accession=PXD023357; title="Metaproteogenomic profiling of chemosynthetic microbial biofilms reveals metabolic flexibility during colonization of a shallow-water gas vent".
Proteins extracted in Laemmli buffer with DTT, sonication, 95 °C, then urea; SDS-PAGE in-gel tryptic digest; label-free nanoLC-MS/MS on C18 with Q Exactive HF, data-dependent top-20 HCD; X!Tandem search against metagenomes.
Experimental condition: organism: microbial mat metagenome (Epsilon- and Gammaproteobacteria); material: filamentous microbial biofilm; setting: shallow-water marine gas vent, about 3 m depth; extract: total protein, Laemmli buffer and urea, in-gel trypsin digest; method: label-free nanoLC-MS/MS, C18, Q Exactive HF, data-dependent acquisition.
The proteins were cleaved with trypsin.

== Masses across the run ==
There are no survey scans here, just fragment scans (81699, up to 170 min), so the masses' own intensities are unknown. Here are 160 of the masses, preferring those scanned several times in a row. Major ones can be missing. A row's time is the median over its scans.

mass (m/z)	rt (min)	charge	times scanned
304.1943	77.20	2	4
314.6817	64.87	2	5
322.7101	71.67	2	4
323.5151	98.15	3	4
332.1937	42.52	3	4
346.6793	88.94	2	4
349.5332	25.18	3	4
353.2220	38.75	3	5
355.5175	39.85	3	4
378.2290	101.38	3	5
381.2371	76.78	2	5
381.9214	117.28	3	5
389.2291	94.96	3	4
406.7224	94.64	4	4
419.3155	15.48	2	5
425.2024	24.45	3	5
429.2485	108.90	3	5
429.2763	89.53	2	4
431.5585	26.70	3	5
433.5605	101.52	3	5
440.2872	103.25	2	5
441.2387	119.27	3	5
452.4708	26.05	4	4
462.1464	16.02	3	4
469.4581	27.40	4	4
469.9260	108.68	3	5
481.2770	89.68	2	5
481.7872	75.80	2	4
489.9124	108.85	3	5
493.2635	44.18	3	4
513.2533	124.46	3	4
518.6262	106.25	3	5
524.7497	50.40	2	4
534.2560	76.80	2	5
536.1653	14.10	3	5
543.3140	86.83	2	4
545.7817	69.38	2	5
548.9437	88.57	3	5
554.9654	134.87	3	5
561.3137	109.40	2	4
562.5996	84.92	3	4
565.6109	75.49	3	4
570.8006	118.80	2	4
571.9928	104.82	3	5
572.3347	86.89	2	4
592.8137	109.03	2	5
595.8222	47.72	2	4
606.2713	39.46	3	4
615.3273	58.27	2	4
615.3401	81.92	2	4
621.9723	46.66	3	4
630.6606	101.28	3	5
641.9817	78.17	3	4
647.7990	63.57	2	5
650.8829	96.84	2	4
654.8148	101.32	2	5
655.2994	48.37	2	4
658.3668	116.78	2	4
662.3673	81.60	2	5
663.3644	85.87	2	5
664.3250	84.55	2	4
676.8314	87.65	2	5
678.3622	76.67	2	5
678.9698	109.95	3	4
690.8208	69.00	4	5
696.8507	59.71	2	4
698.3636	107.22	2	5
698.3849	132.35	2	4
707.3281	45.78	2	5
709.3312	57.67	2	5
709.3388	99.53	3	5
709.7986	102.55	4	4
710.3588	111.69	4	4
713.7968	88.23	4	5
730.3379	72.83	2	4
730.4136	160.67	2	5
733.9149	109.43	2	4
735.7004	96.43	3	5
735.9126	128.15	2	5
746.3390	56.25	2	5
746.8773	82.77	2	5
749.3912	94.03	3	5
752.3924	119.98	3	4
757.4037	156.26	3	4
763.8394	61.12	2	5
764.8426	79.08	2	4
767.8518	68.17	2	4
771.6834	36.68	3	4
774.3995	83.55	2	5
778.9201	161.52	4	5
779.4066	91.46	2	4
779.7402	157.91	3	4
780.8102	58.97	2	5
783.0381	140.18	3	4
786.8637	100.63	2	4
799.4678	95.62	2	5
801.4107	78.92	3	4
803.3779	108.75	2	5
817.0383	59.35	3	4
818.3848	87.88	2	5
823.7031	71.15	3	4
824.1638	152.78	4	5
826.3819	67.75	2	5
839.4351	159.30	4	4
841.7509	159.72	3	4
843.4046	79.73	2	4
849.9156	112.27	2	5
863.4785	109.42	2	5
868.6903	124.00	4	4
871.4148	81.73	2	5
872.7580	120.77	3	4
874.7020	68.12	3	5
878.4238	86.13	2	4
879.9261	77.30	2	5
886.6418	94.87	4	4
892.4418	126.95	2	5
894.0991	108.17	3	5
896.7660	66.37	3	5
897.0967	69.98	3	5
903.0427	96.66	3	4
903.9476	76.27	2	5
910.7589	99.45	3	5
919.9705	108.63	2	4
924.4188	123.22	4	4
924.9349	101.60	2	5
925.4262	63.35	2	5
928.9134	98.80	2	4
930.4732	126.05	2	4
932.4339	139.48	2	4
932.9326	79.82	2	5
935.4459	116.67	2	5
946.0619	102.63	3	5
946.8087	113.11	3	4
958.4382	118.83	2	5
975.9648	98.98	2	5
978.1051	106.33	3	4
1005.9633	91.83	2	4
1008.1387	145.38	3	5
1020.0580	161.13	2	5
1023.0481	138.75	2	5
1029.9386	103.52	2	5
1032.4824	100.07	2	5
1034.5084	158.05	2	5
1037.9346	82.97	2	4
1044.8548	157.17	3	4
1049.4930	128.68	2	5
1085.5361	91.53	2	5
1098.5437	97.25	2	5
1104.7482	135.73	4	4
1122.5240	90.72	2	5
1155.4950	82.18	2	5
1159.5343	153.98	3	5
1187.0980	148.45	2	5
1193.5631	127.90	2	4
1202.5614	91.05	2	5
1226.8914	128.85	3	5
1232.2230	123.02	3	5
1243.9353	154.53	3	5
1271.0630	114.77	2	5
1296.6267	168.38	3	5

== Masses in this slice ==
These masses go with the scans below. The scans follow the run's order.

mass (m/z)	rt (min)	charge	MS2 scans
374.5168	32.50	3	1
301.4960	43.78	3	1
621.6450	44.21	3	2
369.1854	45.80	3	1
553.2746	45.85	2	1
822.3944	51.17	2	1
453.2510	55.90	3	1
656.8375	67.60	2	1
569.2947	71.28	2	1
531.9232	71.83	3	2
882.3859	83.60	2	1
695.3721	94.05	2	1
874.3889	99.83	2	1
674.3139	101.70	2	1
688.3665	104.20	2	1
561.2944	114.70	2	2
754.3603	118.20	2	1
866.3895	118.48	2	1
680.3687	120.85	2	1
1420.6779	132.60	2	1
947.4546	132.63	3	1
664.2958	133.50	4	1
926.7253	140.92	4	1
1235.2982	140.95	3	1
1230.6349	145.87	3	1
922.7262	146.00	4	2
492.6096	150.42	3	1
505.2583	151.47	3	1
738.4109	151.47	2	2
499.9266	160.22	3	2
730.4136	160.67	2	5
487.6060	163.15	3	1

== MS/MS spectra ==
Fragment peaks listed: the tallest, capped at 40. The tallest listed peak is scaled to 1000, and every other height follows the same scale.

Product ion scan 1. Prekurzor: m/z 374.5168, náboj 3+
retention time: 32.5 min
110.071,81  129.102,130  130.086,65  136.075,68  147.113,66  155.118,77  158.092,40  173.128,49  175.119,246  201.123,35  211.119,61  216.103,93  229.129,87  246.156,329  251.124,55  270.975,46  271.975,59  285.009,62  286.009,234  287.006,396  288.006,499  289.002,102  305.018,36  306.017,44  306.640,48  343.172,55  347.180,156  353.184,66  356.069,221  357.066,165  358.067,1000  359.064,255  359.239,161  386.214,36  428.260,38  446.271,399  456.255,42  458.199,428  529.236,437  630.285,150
Fragment matches: y1 175.12, y2 246.16, y3 359.24, y4 446.27, b3 343.17, b4 458.20, b5 529.24, y1-NH3 158.09, y2-NH3 229.13, y4-H2O 428.26, b2-NH3 211.12, parent-CH4SO(3+) 353.18
Proposed peptide: ARDDAM(+15.99)SLAR
Match probability: 99%
Competing matches: none in contention

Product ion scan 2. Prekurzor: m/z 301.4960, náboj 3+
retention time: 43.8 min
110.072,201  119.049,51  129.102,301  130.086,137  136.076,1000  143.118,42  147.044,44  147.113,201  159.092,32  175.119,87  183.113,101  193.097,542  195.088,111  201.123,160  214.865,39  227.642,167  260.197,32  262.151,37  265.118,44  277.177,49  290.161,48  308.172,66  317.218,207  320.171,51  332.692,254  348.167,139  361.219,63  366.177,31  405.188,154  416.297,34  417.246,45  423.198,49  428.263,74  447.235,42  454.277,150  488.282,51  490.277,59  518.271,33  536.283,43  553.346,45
Fragment matches: y1 147.11, y2 260.20, y3 317.22, y4 454.28, y4(2+) 227.64, y5 553.35, y5(2+) 277.18, y1-H2O 129.10, y1-NH3 130.09, y6-H2O(2+) 332.69, a2 193.10, int. HG 195.09, int. HGI 308.17, int. EVH-H2O 348.17, int. EVH 366.18, int. EVHG 423.20, immonium H 110.07, immonium Y 136.08
Proposed peptide: GYEVHGIK
Match probability: 55%
Competing matches: GYEVHGLK [45%]
Mass alone cannot separate the I and L versions.

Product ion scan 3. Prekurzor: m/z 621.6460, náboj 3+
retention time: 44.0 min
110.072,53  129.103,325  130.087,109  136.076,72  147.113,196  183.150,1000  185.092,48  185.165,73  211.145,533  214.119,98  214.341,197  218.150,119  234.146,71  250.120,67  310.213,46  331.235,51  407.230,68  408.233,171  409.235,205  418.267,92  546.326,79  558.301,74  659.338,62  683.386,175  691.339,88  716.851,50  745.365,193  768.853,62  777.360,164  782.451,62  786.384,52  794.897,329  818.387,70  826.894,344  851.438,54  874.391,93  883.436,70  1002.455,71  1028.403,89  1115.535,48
Fragment matches: -
Proposed peptide: no confident match

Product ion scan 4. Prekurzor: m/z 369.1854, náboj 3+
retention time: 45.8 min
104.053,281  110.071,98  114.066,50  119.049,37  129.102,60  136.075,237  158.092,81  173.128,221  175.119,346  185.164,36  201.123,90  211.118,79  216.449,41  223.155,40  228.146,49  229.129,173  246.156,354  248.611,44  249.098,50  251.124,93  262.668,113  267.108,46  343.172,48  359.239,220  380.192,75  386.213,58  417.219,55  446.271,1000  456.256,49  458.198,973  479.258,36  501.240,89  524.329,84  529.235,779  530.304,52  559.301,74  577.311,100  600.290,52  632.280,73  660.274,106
Compared with scan 1, this peptide measures about 15.99 Da lighter. Recurring here: that scan's b3, b4, b5, y1, y2, y3 and y4.
Fragment matches: y1 175.12, y2 246.16, y3 359.24, y4 446.27, y5 577.31, b2 228.15, b3 343.17, b4 458.20, b5 529.24, b6 660.27, y1-NH3 158.09, y2-NH3 229.13, y5-H2O 559.30, b2-NH3 211.12, a5 501.24, a6 632.28, int. SL-CO 173.13, int. SL 201.12, immonium M 104.05
Proposed peptide: ARDDAMSLAR
Match probability: 99%
Competing matches: none in contention

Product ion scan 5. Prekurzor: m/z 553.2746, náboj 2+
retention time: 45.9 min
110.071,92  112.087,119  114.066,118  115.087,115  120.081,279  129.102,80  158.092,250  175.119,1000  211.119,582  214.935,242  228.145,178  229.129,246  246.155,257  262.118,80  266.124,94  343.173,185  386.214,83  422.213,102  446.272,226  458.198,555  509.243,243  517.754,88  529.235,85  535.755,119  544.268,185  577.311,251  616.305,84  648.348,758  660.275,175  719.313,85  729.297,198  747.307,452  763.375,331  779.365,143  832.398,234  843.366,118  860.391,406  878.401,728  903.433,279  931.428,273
The same neutral mass as scan 4, at another charge and at about the same time. Shared peaks include that scan's b3, b4, b5, b6, y1, y2, y4 and y5.
Fragment matches: y1 175.12, y2 246.16, y4 446.27, y5 577.31, y6 648.35, y7 763.38, y8 878.40, y9(2+) 517.75, b2 228.15, b3 343.17, b4 458.20, b5 529.24, b6 660.28, b7 747.31, b8 860.39, b9 931.43, y1-NH3 158.09, y2-NH3 229.13, y9-NH3(2+) 509.24, b2-NH3 211.12, b7-H2O 729.30, b8-NH3 843.37, a7 719.31, a8 832.40, a9 903.43, parent-H2O(2+) 544.27, immonium R-NH3 112.09
Proposed peptide: ARDDAMSLAR
Match probability: 99%
Competing matches: none in contention

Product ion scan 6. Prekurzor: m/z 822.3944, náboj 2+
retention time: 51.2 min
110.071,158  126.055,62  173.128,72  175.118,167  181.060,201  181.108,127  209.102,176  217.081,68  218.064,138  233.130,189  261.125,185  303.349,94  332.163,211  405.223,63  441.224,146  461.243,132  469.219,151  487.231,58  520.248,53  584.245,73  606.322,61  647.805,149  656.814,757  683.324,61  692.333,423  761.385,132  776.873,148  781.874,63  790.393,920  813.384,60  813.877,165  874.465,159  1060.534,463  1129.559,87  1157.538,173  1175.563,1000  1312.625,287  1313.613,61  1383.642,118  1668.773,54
Fragment matches: y1 175.12, y4 461.24, y7 761.39, y8 874.47, y10 1060.53, y11 1175.56, y12 1312.63, y12(2+) 656.81, y13 1383.64, y13(2+) 692.33, b2 261.13, b3 332.16, b4 469.22, b5 584.25, y11-H2O 1157.54, y12-H2O(2+) 647.81, y13-H2O(2+) 683.32, b4-CH4SO 405.22, b5-CH4SO 520.25, a2 233.13, a4 441.22, parent-CH4SO(2+) 790.39, parent-H2O(2+) 813.38, parent-NH3(2+) 813.88, int. AH-CO 181.11, int. AH 209.10, immonium H 110.07
Proposed peptide: M(+15.99)IAHN(+0.98)GEINSVTANR
Match probability: 99%
Competing matches: none in contention

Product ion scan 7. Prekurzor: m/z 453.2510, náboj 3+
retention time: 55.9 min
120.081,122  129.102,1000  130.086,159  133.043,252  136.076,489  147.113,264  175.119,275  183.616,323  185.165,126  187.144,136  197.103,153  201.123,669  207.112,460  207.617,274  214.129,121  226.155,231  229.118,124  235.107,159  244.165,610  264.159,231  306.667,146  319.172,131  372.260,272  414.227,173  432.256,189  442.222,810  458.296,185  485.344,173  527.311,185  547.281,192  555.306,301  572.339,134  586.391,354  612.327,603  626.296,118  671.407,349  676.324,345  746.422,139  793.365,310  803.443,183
Fragment matches: y1 147.11, y2 244.17, y3 372.26, y4 485.34, y5 586.39, y6 746.42, y7 803.44, b2 214.13, b4 442.22, b5 555.31, b6 612.33, b6(2+) 306.67, y1-H2O 129.10, y1-NH3 130.09, y2-H2O 226.16, b2-NH3 197.10, a4 414.23, a5 527.31, immonium C(cam) 133.04
Proposed peptide: GRPMLGC(+57.02)TIKPK
Match probability: 99%
Competing matches: none in contention

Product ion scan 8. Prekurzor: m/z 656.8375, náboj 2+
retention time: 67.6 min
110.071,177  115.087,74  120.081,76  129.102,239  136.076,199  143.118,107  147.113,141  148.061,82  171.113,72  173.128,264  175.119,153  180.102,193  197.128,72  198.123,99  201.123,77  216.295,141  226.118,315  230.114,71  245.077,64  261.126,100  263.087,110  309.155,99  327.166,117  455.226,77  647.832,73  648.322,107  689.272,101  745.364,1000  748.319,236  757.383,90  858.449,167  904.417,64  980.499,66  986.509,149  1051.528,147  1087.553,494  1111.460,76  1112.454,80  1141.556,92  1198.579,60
Fragment matches: y1 175.12, y7 745.36, y8 858.45, y9 986.51, y10 1087.55, b2 226.12, b3 327.17, b4 455.23, y11-NH3 1198.58, b3-H2O 309.16, a2 198.12, parent-H2O(2+) 647.83, int. QT 230.11
Proposed peptide: PQTQLPGTSMPR
Match probability: 99%
Competing matches: none in contention

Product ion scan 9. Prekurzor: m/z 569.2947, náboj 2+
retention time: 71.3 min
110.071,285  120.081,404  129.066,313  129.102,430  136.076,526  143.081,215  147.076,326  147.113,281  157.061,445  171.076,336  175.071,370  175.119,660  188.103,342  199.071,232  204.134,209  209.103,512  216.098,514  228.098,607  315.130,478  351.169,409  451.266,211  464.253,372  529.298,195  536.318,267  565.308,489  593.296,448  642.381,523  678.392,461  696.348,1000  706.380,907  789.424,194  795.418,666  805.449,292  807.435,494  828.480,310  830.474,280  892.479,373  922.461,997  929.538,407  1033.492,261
Fragment matches: y1 147.11, y2 204.13, y3 351.17, y4 464.25, y5 593.30, y6 706.38, y7 805.45, y8 892.48, b2 175.07, y1-H2O 129.10, y5-CH4SO 529.30, y6-CH4SO 642.38, y8-CH4SO 828.48, b2-H2O 157.06, b3-H2O 228.10, b4-H2O 315.13, a2 147.08
Proposed peptide: SSASVLELM(+15.99)GK
Match probability: 99%
Competing matches: none in contention

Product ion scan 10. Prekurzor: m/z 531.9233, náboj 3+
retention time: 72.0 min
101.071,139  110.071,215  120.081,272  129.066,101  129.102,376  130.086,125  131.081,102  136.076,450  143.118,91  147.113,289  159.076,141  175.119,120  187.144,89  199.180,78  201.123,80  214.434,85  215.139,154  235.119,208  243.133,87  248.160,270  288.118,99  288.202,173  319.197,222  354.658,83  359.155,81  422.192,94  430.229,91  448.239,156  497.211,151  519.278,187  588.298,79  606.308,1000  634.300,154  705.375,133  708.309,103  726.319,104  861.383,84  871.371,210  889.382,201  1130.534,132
Fragment matches: y1 147.11, y2 248.16, y3 319.20, y4 448.24, y5 519.28, y6 606.31, y7 705.38, y10 1130.53, y11(2+) 634.30, b2 129.07, b7 726.32, b8 889.38, y1-H2O 129.10, y1-NH3 130.09, y4-H2O 430.23, y6-H2O 588.30, b7-H2O 708.31, b7-H2O(2+) 354.66, b8-H2O 871.37, a2 101.07, a8 861.38, int. SA-CO 131.08, int. SA 159.08, int. PH 235.12, int. SAE 288.12, int. SAEA 359.16, int. PHFD 497.21, immonium H 110.07, immonium F 120.08, immonium Y 136.08
Proposed peptide: GATPHFDYVSAEATK
Match probability: 99%
Competing matches: none in contention

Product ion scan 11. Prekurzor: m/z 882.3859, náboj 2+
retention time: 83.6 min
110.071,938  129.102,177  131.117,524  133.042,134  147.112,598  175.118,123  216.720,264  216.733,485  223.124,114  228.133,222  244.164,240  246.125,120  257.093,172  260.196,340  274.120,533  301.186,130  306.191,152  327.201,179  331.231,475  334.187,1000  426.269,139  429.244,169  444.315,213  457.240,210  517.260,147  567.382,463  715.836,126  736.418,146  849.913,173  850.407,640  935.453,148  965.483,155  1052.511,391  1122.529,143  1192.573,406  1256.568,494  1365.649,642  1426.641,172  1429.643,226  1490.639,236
Fragment matches: y1 147.11, y2 260.20, y3 331.23, y4 444.32, y6 736.42, y8 965.48, y9 1052.51, y11 1256.57, y13 1490.64, b2 274.12, y1-H2O 129.10, y11-CH4SO 1192.57, y13-CH4SO 1426.64, a2 246.13, immonium C(cam) 133.04
Proposed peptide: IC(+57.02)SM(+15.99)GM(+15.99)SNDYELAIK
Match probability: 99%
Competing matches: none in contention

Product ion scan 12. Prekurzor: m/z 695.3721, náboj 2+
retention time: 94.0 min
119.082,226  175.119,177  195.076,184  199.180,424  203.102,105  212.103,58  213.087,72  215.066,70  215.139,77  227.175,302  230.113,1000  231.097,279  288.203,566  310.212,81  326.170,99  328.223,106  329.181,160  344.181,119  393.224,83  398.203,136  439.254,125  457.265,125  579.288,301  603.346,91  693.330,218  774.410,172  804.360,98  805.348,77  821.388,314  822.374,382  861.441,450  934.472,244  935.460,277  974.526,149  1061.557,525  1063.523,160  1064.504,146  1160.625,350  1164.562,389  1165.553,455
Fragment matches: y1 175.12, y2 288.20, y5 603.35, y7 774.41, y8 861.44, y9 974.53, y10 1061.56, y11 1160.63, b2 230.11, b3 329.18, b2-H2O 212.10, b2-NH3 213.09, b4-H2O 398.20
Proposed peptide: TQVSISGNSLDIR
Match probability: 99%
Competing matches: none in contention

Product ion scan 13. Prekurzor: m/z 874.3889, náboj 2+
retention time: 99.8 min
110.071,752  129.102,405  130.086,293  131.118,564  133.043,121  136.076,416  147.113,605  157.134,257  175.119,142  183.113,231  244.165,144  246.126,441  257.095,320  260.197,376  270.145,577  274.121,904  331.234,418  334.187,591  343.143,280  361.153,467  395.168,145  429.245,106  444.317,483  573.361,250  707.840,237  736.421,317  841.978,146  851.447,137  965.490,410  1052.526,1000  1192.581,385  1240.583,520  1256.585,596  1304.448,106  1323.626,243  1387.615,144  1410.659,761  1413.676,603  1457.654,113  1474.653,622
Relative to scan 11, this peptide measures about 15.99 Da lighter. Shared peaks include scan 11's y1, y2, y3, y4, y6, y8, y9 and y11. Moved by the same mass: scan 11's y13 to 1474.65.
Fragment matches: y1 147.11, y2 260.20, y3 331.23, y4 444.32, y5 573.36, y6 736.42, y7 851.45, y8 965.49, y9 1052.53, y11 1256.59, y12 1387.62, y13 1474.65, b2 274.12, b3 361.15, b11 1304.45, y1-H2O 129.10, y1-NH3 130.09, y11-CH4SO 1192.58, y12-CH4SO 1323.63, y13-CH4SO 1410.66, b3-H2O 343.14, a2 246.13, immonium C(cam) 133.04, immonium Y 136.08
Proposed peptide: IC(+57.02)SMGM(+15.99)SNDYELAIK
Match probability: 75%
Competing matches: IC(+57.02)SM(+15.99)GMSNDYELAIK [25%]
The site of the modification is ambiguous.

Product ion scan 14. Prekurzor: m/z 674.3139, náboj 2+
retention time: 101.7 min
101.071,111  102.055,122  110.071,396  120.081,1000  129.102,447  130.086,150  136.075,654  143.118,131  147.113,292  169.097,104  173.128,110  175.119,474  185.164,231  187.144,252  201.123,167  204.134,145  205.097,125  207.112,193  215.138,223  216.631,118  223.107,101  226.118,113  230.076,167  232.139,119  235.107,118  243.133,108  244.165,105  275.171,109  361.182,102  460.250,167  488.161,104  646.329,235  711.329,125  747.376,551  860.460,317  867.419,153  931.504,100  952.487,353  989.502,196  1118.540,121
Fragment matches: y1 175.12, y2 232.14, y3 361.18, y4 460.25, y5 646.33, y6 747.38, y7 860.46, y8 989.50, y9 1118.54, b2 230.08, b4 488.16, immonium E 102.06
Proposed peptide: NN(+0.98)EEITWVEGR
Match probability: 70%
Competing matches: N(+0.98)NEEITWVEGR [30%]
The site of the modification is ambiguous.

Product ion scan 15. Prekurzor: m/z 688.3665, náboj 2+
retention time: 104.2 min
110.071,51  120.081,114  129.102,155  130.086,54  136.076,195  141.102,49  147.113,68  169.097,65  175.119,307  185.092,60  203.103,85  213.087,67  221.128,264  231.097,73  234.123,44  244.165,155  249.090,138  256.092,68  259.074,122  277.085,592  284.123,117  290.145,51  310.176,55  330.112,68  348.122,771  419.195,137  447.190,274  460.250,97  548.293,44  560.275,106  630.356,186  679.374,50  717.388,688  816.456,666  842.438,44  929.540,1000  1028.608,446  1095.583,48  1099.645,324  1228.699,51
Fragment matches: y1 175.12, y2 290.15, y4 460.25, y6 630.36, y7 717.39, y8 816.46, y9 929.54, y10 1028.61, y11 1099.65, b2 277.09, b3 348.12, b4 447.19, b5 560.28, b2-CH4SO 213.09, b2-H2O 259.07, b3-CH4SO 284.12, b3-H2O 330.11, a2 249.09, a4 419.20
Proposed peptide: M(+15.99)EAVLVSGIAVDR
Match probability: 99%
Competing matches: none in contention

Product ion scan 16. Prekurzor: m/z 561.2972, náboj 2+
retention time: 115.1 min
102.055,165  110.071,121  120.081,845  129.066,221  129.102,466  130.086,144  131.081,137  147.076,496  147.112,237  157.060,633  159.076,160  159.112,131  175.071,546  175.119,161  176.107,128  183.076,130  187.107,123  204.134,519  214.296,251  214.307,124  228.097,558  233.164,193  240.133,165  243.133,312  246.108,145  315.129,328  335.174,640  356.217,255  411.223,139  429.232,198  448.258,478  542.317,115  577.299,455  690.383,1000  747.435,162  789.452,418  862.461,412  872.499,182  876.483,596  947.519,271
Relative to scan 9, the neutral mass is about 16.00 Da lighter. The peaks in common include scan 9's b2, y1 and y2. Moved by the same mass: scan 9's y3 to 335.17, y4 to 448.26, y5 to 577.30, y6 to 690.38, y7 to 789.45.
Fragment matches: y1 147.11, y2 204.13, y3 335.17, y4 448.26, y5 577.30, y6 690.38, y7 789.45, y8 876.48, y9 947.52, b2 175.07, b3 246.11, y1-H2O 129.10, y1-NH3 130.09, y2-NH3 187.11, b2-H2O 157.06, b3-H2O 228.10, b4-H2O 315.13, a2 147.08, int. SA-CO 131.08, int. SA 159.08, int. LE 243.13, int. LEL 356.22, int. SVLE 429.23, immonium E 102.06
Proposed peptide: SSASVLELMGK
Match probability: 99%
Competing matches: none in contention

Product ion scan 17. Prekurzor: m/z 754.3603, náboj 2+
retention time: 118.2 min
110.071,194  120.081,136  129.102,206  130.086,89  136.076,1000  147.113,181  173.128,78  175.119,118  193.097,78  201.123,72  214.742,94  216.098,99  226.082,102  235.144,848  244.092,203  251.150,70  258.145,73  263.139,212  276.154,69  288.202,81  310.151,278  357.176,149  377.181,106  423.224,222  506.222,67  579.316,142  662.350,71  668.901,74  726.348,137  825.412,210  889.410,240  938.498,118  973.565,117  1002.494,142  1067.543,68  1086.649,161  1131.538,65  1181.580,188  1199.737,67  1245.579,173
Fragment matches: y1 147.11, y2 276.15, y3 423.22, y5 579.32, y6 726.35, y7 889.41, y8 1002.49, y9 1131.54, y10 1245.58, b2 263.14, b3 377.18, b4 506.22, y1-H2O 129.10, y1-NH3 130.09, y2-H2O 258.15, y6-CH4SO 662.35, y7-CH4SO 825.41, y8-CH4SO 938.50, y9-CH4SO 1067.54, y10-CH4SO 1181.58, a2 235.14, int. NE-CO 216.10, int. NE-H2O 226.08, int. NE 244.09, int. NEL 357.18, immonium F 120.08, immonium Y 136.08
Proposed peptide: YVNELYM(+15.99)GVFEK
Match probability: 99%
Competing matches: none in contention

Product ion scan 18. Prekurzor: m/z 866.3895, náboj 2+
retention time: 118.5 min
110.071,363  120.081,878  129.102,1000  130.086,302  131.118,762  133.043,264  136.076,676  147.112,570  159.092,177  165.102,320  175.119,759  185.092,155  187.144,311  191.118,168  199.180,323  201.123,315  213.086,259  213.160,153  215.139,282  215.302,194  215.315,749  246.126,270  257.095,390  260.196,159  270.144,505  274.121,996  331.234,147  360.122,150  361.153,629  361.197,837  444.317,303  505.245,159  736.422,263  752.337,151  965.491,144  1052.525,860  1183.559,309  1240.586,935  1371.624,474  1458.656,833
Against scan 11, this peptide measures about 31.99 Da lighter. Recurring here: scan 11's b2, y1, y2, y3, y4, y6, y8 and y9. Moved by the same mass: scan 11's y13 to 1458.66.
Fragment matches: y1 147.11, y2 260.20, y3 331.23, y4 444.32, y6 736.42, y8 965.49, y9 1052.53, y10 1183.56, y11 1240.59, y12 1371.62, y13 1458.66, b2 274.12, b3 361.15, y1-H2O 129.10, y1-NH3 130.09, a2 246.13, immonium C(cam) 133.04, immonium Y 136.08
Proposed peptide: IC(+57.02)SMGMSNDYELAIK
Match probability: 99%
Competing matches: none in contention

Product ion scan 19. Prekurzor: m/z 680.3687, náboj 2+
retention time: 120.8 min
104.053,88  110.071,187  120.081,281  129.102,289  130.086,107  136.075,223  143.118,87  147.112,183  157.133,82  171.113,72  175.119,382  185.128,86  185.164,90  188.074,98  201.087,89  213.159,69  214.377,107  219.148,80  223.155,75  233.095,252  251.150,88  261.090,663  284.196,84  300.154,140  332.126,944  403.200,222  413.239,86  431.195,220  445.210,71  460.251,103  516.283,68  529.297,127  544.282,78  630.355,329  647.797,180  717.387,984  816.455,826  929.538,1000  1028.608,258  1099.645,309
Against scan 15, this peptide measures about 16.00 Da lighter. Recurring here: scan 15's y1, y4, y6, y7, y8, y9, y10 and y11. Shifted by that mass: that scan's b2 to 261.09, b3 to 332.13, b4 to 431.20, b5 to 544.28.
Fragment matches: y1 175.12, y4 460.25, y6 630.36, y7 717.39, y8 816.46, y9 929.54, y10 1028.61, y11 1099.65, b2 261.09, b3 332.13, b4 431.20, b5 544.28, a2 233.10, a4 403.20, a5 516.28, int. AV-CO 143.12, int. IA-CO 157.13, int. AV 171.11, int. IA 185.13, int. VL-CO 185.16, int. EA 201.09, int. VL 213.16, int. AVL 284.20, int. EAV 300.15, int. EAVL 413.24, immonium M 104.05
Proposed peptide: MEAVLVSGIAVDR
Match probability: 99%
Competing matches: none in contention

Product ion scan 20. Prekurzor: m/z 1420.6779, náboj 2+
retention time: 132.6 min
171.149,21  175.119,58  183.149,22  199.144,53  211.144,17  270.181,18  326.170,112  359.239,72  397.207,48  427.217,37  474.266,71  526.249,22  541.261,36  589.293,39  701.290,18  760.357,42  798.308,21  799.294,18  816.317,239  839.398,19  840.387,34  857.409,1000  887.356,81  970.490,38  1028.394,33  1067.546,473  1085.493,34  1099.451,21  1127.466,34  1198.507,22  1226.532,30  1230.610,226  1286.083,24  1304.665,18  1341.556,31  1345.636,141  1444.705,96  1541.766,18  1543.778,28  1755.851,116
Fragment matches: y1 175.12, y3 359.24, y4 474.27, y5 589.29, y7 760.36, y8 857.41, y9 970.49, y10 1067.55, y11 1230.61, y12 1345.64, y13 1444.71, y14 1543.78, y16 1755.85, y23(2+) 1286.08, b2 199.14, b3 270.18, b10 1085.49, y8-H2O 839.40, y8-NH3 840.39, a2 171.15, int. PL-CO 183.15, int. PL 211.14, int. PLD 326.17, int. APLD 397.21, int. PLDT 427.22, int. PDVVD 526.25, int. PLDTN 541.26, int. PLDTNC(+57.02) 701.29
Proposed peptide: VVAPLDTNC(+57.02)DPDVVDYPIPGNDDAIR
Match probability: 99%
Competing matches: none in contention

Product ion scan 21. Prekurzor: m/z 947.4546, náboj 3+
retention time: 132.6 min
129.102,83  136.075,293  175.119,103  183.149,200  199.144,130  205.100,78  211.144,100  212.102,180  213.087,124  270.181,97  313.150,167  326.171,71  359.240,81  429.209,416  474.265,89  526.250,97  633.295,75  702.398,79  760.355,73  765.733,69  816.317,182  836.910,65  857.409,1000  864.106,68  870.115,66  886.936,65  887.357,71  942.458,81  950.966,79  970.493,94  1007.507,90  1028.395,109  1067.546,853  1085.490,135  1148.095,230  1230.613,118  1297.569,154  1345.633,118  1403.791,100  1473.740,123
Same neutral mass as scan 20, at another charge and at about the same time. Shared peaks include scan 20's y3, y4, y7, y8, y9, y10, y11 and y12.
Fragment matches: y1 175.12, y3 359.24, y4 474.27, y7 760.36, y8 857.41, y8(2+) 429.21, y9 970.49, y10 1067.55, y11 1230.61, y12 1345.63, b2 199.14, b3 270.18, b10 1085.49, b12 1297.57, int. PL-CO 183.15, int. PL 211.14, int. DP 213.09, int. PLD 326.17, int. PDVVD 526.25, immonium Y 136.08
Proposed peptide: VVAPLDTNC(+57.02)DPDVVDYPIPGNDDAIR
Match probability: 99%
Competing matches: none in contention

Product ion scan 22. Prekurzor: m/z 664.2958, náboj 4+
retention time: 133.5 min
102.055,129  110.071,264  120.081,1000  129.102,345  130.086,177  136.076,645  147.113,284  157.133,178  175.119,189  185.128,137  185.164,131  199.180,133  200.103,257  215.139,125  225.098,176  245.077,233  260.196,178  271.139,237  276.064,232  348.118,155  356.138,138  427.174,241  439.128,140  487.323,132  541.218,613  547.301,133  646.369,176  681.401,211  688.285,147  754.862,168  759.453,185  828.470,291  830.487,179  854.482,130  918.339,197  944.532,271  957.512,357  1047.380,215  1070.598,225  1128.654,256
Fragment matches: y1 147.11, y2 260.20, y5 487.32, y7 681.40, y8 828.47, y9 957.51, y10 1070.60, y13(2+) 754.86, b2 225.10, b3 356.14, b4 427.17, b5 541.22, b6 688.29, b8 918.34, b9 1047.38, y1-H2O 129.10, y1-NH3 130.09, int. DE 245.08, int. DC(+57.02) 276.06, int. DC(+57.02)Y 439.13, immonium E 102.06, immonium H 110.07, immonium F 120.08, immonium Y 136.08
Proposed peptide: HSMANFDDEVDC(+57.02)YIEFGHGAVLK
Match probability: 99%
Competing matches: none in contention

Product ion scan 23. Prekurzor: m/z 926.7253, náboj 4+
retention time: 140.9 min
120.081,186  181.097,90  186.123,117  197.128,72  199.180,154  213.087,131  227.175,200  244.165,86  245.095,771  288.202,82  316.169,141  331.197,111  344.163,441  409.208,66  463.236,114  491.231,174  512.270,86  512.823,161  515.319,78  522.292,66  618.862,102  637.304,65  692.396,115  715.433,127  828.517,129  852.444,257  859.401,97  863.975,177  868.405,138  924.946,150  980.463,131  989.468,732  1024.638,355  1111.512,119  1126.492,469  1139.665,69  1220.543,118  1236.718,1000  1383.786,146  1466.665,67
Fragment matches: y2 244.17, y5 515.32, y7 715.43, y8 828.52, y10 1024.64, y10(2+) 512.82, y11 1139.67, y12 1236.72, y12(2+) 618.86, y13 1383.79, y13(2+) 692.40, y16(2+) 863.98, b6 637.30, b10 1126.49, b13 1466.67, b16(2+) 868.41, b17(2+) 924.95, b18(2+) 989.47, b20(2+) 1111.51, b16-H2O(2+) 859.40, b18-H2O(2+) 980.46, a2 186.12, int. PV 197.13, int. DP 213.09, int. PM(+15.99) 245.10, int. PM(+15.99)V 344.16, int. PDPV 409.21, int. PM(+15.99)VF 491.23, int. PATLE 512.27, int. PDPVI 522.29, immonium F 120.08
Proposed peptide: NVQTGHTLC(+57.02)DPDKPATLEPM(+15.99)VFPDPVISIAVTPK
Match probability: 90%
Competing matches: none in contention

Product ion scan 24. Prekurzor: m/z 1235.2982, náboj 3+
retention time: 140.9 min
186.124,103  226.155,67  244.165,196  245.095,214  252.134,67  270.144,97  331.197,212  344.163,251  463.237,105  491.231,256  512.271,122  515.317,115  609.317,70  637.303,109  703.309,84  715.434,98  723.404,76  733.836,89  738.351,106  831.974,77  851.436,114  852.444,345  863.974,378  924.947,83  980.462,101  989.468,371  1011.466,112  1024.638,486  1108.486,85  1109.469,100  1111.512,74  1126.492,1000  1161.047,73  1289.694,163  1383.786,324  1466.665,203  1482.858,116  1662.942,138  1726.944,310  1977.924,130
Same neutral mass as scan 23, in a different charge state and at about the same time. The peaks in common include that scan's b18(2+), b20(2+), y2, y5, y7, y10, y13 and y16(2+).
Fragment matches: y2 244.17, y5 515.32, y7 715.43, y10 1024.64, y13 1383.79, y14 1482.86, y16 1726.94, y16(2+) 863.97, y24(2+) 1289.69, b6 637.30, b7 738.35, b8 851.44, b9 1011.47, b10 1126.49, b13 1466.67, b13(2+) 733.84, b17(2+) 924.95, b18 1977.92, b18(2+) 989.47, b20(2+) 1111.51, b21(2+) 1161.05, y2-H2O 226.16, y16-CH4SO 1662.94, y16-CH4SO(2+) 831.97, b10-H2O 1108.49, b10-NH3 1109.47, b18-H2O(2+) 980.46, a2 186.12, int. PM(+15.99) 245.10, int. PAT-H2O 252.13, int. PAT 270.14, int. PM(+15.99)V 344.16, int. PM(+15.99)VF 491.23, int. PATLE 512.27, int. PM(+15.99)VFPD 703.31
Proposed peptide: NVQTGHTLC(+57.02)DPDKPATLEPM(+15.99)VFPDPVISIAVTPK
Match probability: 90%
Competing matches: none in contention

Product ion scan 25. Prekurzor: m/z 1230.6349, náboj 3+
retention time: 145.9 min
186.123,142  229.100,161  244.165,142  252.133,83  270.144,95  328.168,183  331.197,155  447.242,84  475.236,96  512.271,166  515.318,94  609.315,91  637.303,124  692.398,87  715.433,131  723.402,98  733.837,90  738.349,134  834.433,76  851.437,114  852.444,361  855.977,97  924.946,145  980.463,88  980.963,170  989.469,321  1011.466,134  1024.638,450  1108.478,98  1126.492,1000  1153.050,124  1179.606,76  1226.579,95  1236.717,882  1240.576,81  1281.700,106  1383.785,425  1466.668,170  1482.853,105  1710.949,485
Fragment matches: y2 244.17, y5 515.32, y7 715.43, y10 1024.64, y12 1236.72, y13 1383.79, y13(2+) 692.40, y14 1482.85, y16 1710.95, y16(2+) 855.98, y24(2+) 1281.70, b6 637.30, b7 738.35, b8 851.44, b9 1011.47, b10 1126.49, b13 1466.67, b13(2+) 733.84, b17(2+) 924.95, b18(2+) 989.47, b21(2+) 1153.05, b22(2+) 1226.58, b10-H2O 1108.48, b18-H2O(2+) 980.46, b18-NH3(2+) 980.96, a2 186.12, int. PM 229.10, int. PAT-H2O 252.13, int. PAT 270.14, int. PMV 328.17, int. PMVF 475.24, int. PATLE 512.27, b8 M+1 852.44
Proposed peptide: NVQTGHTLC(+57.02)DPDKPATLEPMVFPDPVISIAVTPK isolated at M+2
Match probability: 90%
Competing matches: none in contention

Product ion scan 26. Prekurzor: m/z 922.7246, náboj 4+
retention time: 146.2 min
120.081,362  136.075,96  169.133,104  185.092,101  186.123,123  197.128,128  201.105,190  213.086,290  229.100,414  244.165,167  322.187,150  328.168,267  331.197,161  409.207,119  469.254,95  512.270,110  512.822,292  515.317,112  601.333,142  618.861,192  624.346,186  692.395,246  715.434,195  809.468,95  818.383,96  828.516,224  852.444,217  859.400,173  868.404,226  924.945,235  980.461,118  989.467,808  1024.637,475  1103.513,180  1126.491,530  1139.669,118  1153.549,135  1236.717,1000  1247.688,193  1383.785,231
Compared with scan 23, this peptide measures about 16.00 Da lighter. The peaks in common include scan 23's y8, y10, y10(2+), y11, y12, y12(2+), y13 and y13(2+). Moved by the same mass, divided by the ion's charge: scan 23's b20(2+) to 1103.51.
Fragment matches: y2 244.17, y5 515.32, y7 715.43, y8 828.52, y10 1024.64, y10(2+) 512.82, y11 1139.67, y12 1236.72, y12(2+) 618.86, y13 1383.79, y13(2+) 692.40, b10 1126.49, b16(2+) 868.40, b17(2+) 924.95, b18(2+) 989.47, b20(2+) 1103.51, b16-H2O(2+) 859.40, b18-H2O(2+) 980.46, a2 186.12, int. PV-CO 169.13, int. DP-CO 185.09, int. PV 197.13, int. PM-CO 201.11, int. DP 213.09, int. PM 229.10, int. PMV 328.17, int. PDPV 409.21, int. PATLE 512.27, immonium F 120.08
Proposed peptide: NVQTGHTLC(+57.02)DPDKPATLEPMVFPDPVISIAVTPK
Match probability: 90%
Competing matches: none in contention

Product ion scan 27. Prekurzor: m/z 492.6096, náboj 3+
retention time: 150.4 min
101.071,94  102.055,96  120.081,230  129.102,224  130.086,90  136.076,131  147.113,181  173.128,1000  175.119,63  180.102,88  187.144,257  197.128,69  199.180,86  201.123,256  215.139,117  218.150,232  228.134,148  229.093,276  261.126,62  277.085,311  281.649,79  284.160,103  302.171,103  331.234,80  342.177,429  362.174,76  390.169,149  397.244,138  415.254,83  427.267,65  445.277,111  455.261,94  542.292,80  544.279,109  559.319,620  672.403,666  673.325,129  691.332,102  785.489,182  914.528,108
Fragment matches: y1 147.11, y2 218.15, y3 331.23, y4 445.28, y5 559.32, y6 672.40, y7 785.49, y8 914.53, b2 201.12, b3 302.17, b4 415.25, b6 691.33, y1-H2O 129.10, y1-NH3 130.09, y4-H2O 427.27, y5-NH3 542.29, b3-H2O 284.16, b4-H2O 397.24, b5-H2O 544.28, b6-H2O 673.33, a2 173.13, int. TL-CO 187.14, int. TL-H2O 197.13, int. TL 215.14, int. IN 228.13, int. NN 229.09, int. LM(+15.99) 261.13, int. M(+15.99)E 277.09, int. INN 342.18, int. TLM(+15.99) 362.17, int. LM(+15.99)E 390.17, int. LINN 455.26, immonium E 102.06
Proposed peptide: TVTLM(+15.99)ELINNIAK
Match probability: 99%
Competing matches: none in contention

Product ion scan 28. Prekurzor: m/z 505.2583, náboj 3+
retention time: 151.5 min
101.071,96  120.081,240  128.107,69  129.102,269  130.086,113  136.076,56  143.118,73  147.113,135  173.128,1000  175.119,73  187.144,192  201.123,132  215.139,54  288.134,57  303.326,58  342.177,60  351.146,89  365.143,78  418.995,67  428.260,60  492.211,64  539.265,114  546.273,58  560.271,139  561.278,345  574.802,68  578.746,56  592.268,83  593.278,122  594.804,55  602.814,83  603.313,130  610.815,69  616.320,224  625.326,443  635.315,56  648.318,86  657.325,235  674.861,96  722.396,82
Fragment matches: -
Proposed peptide: no reliable match

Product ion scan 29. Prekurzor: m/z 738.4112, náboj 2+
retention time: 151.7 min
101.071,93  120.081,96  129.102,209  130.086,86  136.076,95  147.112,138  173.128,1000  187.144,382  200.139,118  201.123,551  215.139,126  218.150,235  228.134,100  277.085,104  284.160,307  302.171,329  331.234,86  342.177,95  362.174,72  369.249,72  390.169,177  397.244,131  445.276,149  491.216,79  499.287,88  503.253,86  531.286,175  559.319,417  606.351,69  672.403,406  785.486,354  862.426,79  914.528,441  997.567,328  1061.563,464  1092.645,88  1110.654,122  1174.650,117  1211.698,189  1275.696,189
The same neutral mass as scan 27, at another charge. Recurring here: that scan's y1, y2, y3, y4, y5, y6, y7 and y8.
Fragment matches: y1 147.11, y2 218.15, y3 331.23, y4 445.28, y5 559.32, y6 672.40, y7 785.49, y8 914.53, y9 1061.56, y9(2+) 531.29, y10 1174.65, y11 1275.70, b2 201.12, b3 302.17, y1-H2O 129.10, y1-NH3 130.09, y2-H2O 200.14, y9-CH4SO 997.57, y9-CH4SO(2+) 499.29, y10-CH4SO 1110.65, y11-CH4SO 1211.70, b3-H2O 284.16, b4-H2O 397.24, a2 173.13, int. TL-CO 187.14, int. TL 215.14, int. IN 228.13, int. M(+15.99)E 277.09, int. INN 342.18, int. TLM(+15.99) 362.17, int. LM(+15.99)E 390.17, int. TLM(+15.99)E 491.22, int. LM(+15.99)EL 503.25
Proposed peptide: TVTLM(+15.99)ELINNIAK
Match probability: 99%
Competing matches: none in contention

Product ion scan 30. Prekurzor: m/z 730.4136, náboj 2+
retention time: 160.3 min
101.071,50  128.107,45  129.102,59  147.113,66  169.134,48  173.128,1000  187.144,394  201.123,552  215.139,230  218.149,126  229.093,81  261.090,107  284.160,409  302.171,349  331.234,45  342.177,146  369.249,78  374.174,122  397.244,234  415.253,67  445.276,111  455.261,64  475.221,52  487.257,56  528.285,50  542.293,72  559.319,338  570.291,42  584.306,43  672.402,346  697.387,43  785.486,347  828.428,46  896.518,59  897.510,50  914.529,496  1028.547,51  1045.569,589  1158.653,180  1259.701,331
Against scan 27, this peptide measures about 15.99 Da lighter. Recurring here: scan 27's y1, y2, y3, y4, y5, y6, y7 and y8.
Fragment matches: y1 147.11, y2 218.15, y3 331.23, y4 445.28, y5 559.32, y6 672.40, y7 785.49, y8 914.53, y9 1045.57, y10 1158.65, y11 1259.70, b2 201.12, b3 302.17, b4 415.25, y1-H2O 129.10, y5-NH3 542.29, y8-H2O 896.52, y8-NH3 897.51, y9-NH3 1028.55, b3-H2O 284.16, b4-H2O 397.24, b5-H2O 528.29, a2 173.13, int. TL-CO 187.14, int. TL 215.14, int. NN 229.09, int. ME 261.09, int. INN 342.18, int. LME 374.17, int. LINN 455.26, int. TLME 475.22, int. LMEL 487.26
Proposed peptide: TVTLMELINNIAK
Match probability: 99%
Competing matches: none in contention

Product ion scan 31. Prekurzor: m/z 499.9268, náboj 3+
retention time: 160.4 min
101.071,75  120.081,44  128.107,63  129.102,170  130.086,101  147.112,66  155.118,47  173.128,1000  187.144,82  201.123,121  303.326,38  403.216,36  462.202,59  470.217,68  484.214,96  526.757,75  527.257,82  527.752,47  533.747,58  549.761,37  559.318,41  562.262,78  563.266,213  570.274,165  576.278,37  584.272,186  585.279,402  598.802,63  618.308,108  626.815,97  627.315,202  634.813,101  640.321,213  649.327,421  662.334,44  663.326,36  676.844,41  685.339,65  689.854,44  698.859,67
Fragment matches: y1 147.11, y5 559.32, y10(2+) 598.80, y11(2+) 649.33, y12(2+) 698.86, b2 201.12, y1-H2O 129.10, y1-NH3 130.09, y9-NH3(2+) 533.75, y11-H2O(2+) 640.32, y12-H2O(2+) 689.85, a2 173.13
Proposed peptide: TVTLMELINNIAK and a calcium ion in place of two protons (+37.947 Da), position not fixed by the fragments
Match probability: 40%
Competing matches: none in contention

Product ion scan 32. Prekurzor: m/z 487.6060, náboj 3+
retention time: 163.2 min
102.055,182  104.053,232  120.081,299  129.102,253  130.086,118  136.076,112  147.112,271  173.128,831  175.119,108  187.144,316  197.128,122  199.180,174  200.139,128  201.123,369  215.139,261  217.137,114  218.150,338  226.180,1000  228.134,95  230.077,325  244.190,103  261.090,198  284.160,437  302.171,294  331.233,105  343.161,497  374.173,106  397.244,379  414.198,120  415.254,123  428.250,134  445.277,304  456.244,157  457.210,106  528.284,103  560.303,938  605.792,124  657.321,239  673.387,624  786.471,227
Relative to scan 30, the neutral mass is about 0.98 Da heavier. The peaks in common include scan 30's b2, b3, b4, y1, y2, y3 and y4. Shifted by that mass: scan 30's y5 to 560.30, y6 to 673.39, y7 to 786.47.
Fragment matches: y1 147.11, y2 218.15, y3 331.23, y4 445.28, y5 560.30, y6 673.39, y7 786.47, b2 201.12, b3 302.17, b4 415.25, y1-H2O 129.10, y1-NH3 130.09, y2-H2O 200.14, y4-NH3 428.25, b3-H2O 284.16, b4-H2O 397.24, b5-H2O 528.28, b6-H2O 657.32, a2 173.13, int. TL-CO 187.14, int. TL-H2O 197.13, int. TL 215.14, int. NI 228.13, int. N(+0.98)N 230.08, int. ME 261.09, int. IN(+0.98)N 343.16, int. LME 374.17, int. N(+0.98)NIA 414.20, int. LIN(+0.98)N 456.24, immonium E 102.06, immonium M 104.05
Proposed peptide: TVTLMELIN(+0.98)NIAK
Match probability: 98%
Competing matches: none in contention

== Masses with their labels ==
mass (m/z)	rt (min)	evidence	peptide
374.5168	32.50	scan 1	ARDDAM(+15.99)SLAR
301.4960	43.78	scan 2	GYEVHGIK (I or L uncertain)
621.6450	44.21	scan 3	unknown
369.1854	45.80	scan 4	ARDDAMSLAR
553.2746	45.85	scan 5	ARDDAMSLAR
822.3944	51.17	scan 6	M(+15.99)IAHN(+0.98)GEINSVTANR
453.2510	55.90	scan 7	GRPMLGC(+57.02)TIKPK
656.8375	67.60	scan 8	PQTQLPGTSMPR
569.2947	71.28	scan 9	SSASVLELM(+15.99)GK
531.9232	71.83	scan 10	GATPHFDYVSAEATK
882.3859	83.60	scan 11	IC(+57.02)SM(+15.99)GM(+15.99)SNDYELAIK
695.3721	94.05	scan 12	TQVSISGNSLDIR
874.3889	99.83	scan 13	IC(+57.02)SMGM(+15.99)SNDYELAIK (site uncertain)
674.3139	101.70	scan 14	NN(+0.98)EEITWVEGR (site uncertain)
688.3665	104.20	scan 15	M(+15.99)EAVLVSGIAVDR
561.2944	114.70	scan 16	SSASVLELMGK
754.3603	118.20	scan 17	YVNELYM(+15.99)GVFEK
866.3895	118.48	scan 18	IC(+57.02)SMGMSNDYELAIK
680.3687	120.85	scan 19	MEAVLVSGIAVDR
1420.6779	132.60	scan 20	VVAPLDTNC(+57.02)DPDVVDYPIPGNDDAIR
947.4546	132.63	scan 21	VVAPLDTNC(+57.02)DPDVVDYPIPGNDDAIR
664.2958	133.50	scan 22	HSMANFDDEVDC(+57.02)YIEFGHGAVLK
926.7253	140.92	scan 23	NVQTGHTLC(+57.02)DPDKPATLEPM(+15.99)VFPDPVISIAVTPK
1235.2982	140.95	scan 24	NVQTGHTLC(+57.02)DPDKPATLEPM(+15.99)VFPDPVISIAVTPK
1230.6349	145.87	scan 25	NVQTGHTLC(+57.02)DPDKPATLEPMVFPDPVISIAVTPK isolated at M+2
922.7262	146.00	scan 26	NVQTGHTLC(+57.02)DPDKPATLEPMVFPDPVISIAVTPK
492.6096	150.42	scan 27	TVTLM(+15.99)ELINNIAK
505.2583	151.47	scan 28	unknown
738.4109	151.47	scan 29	TVTLM(+15.99)ELINNIAK
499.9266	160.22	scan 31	TVTLMELINNIAK, carrying a calcium ion in place of two protons (+37.947 Da) at an undetermined site (only a guess)
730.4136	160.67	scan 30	TVTLMELINNIAK
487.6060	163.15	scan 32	TVTLMELIN(+0.98)NIAK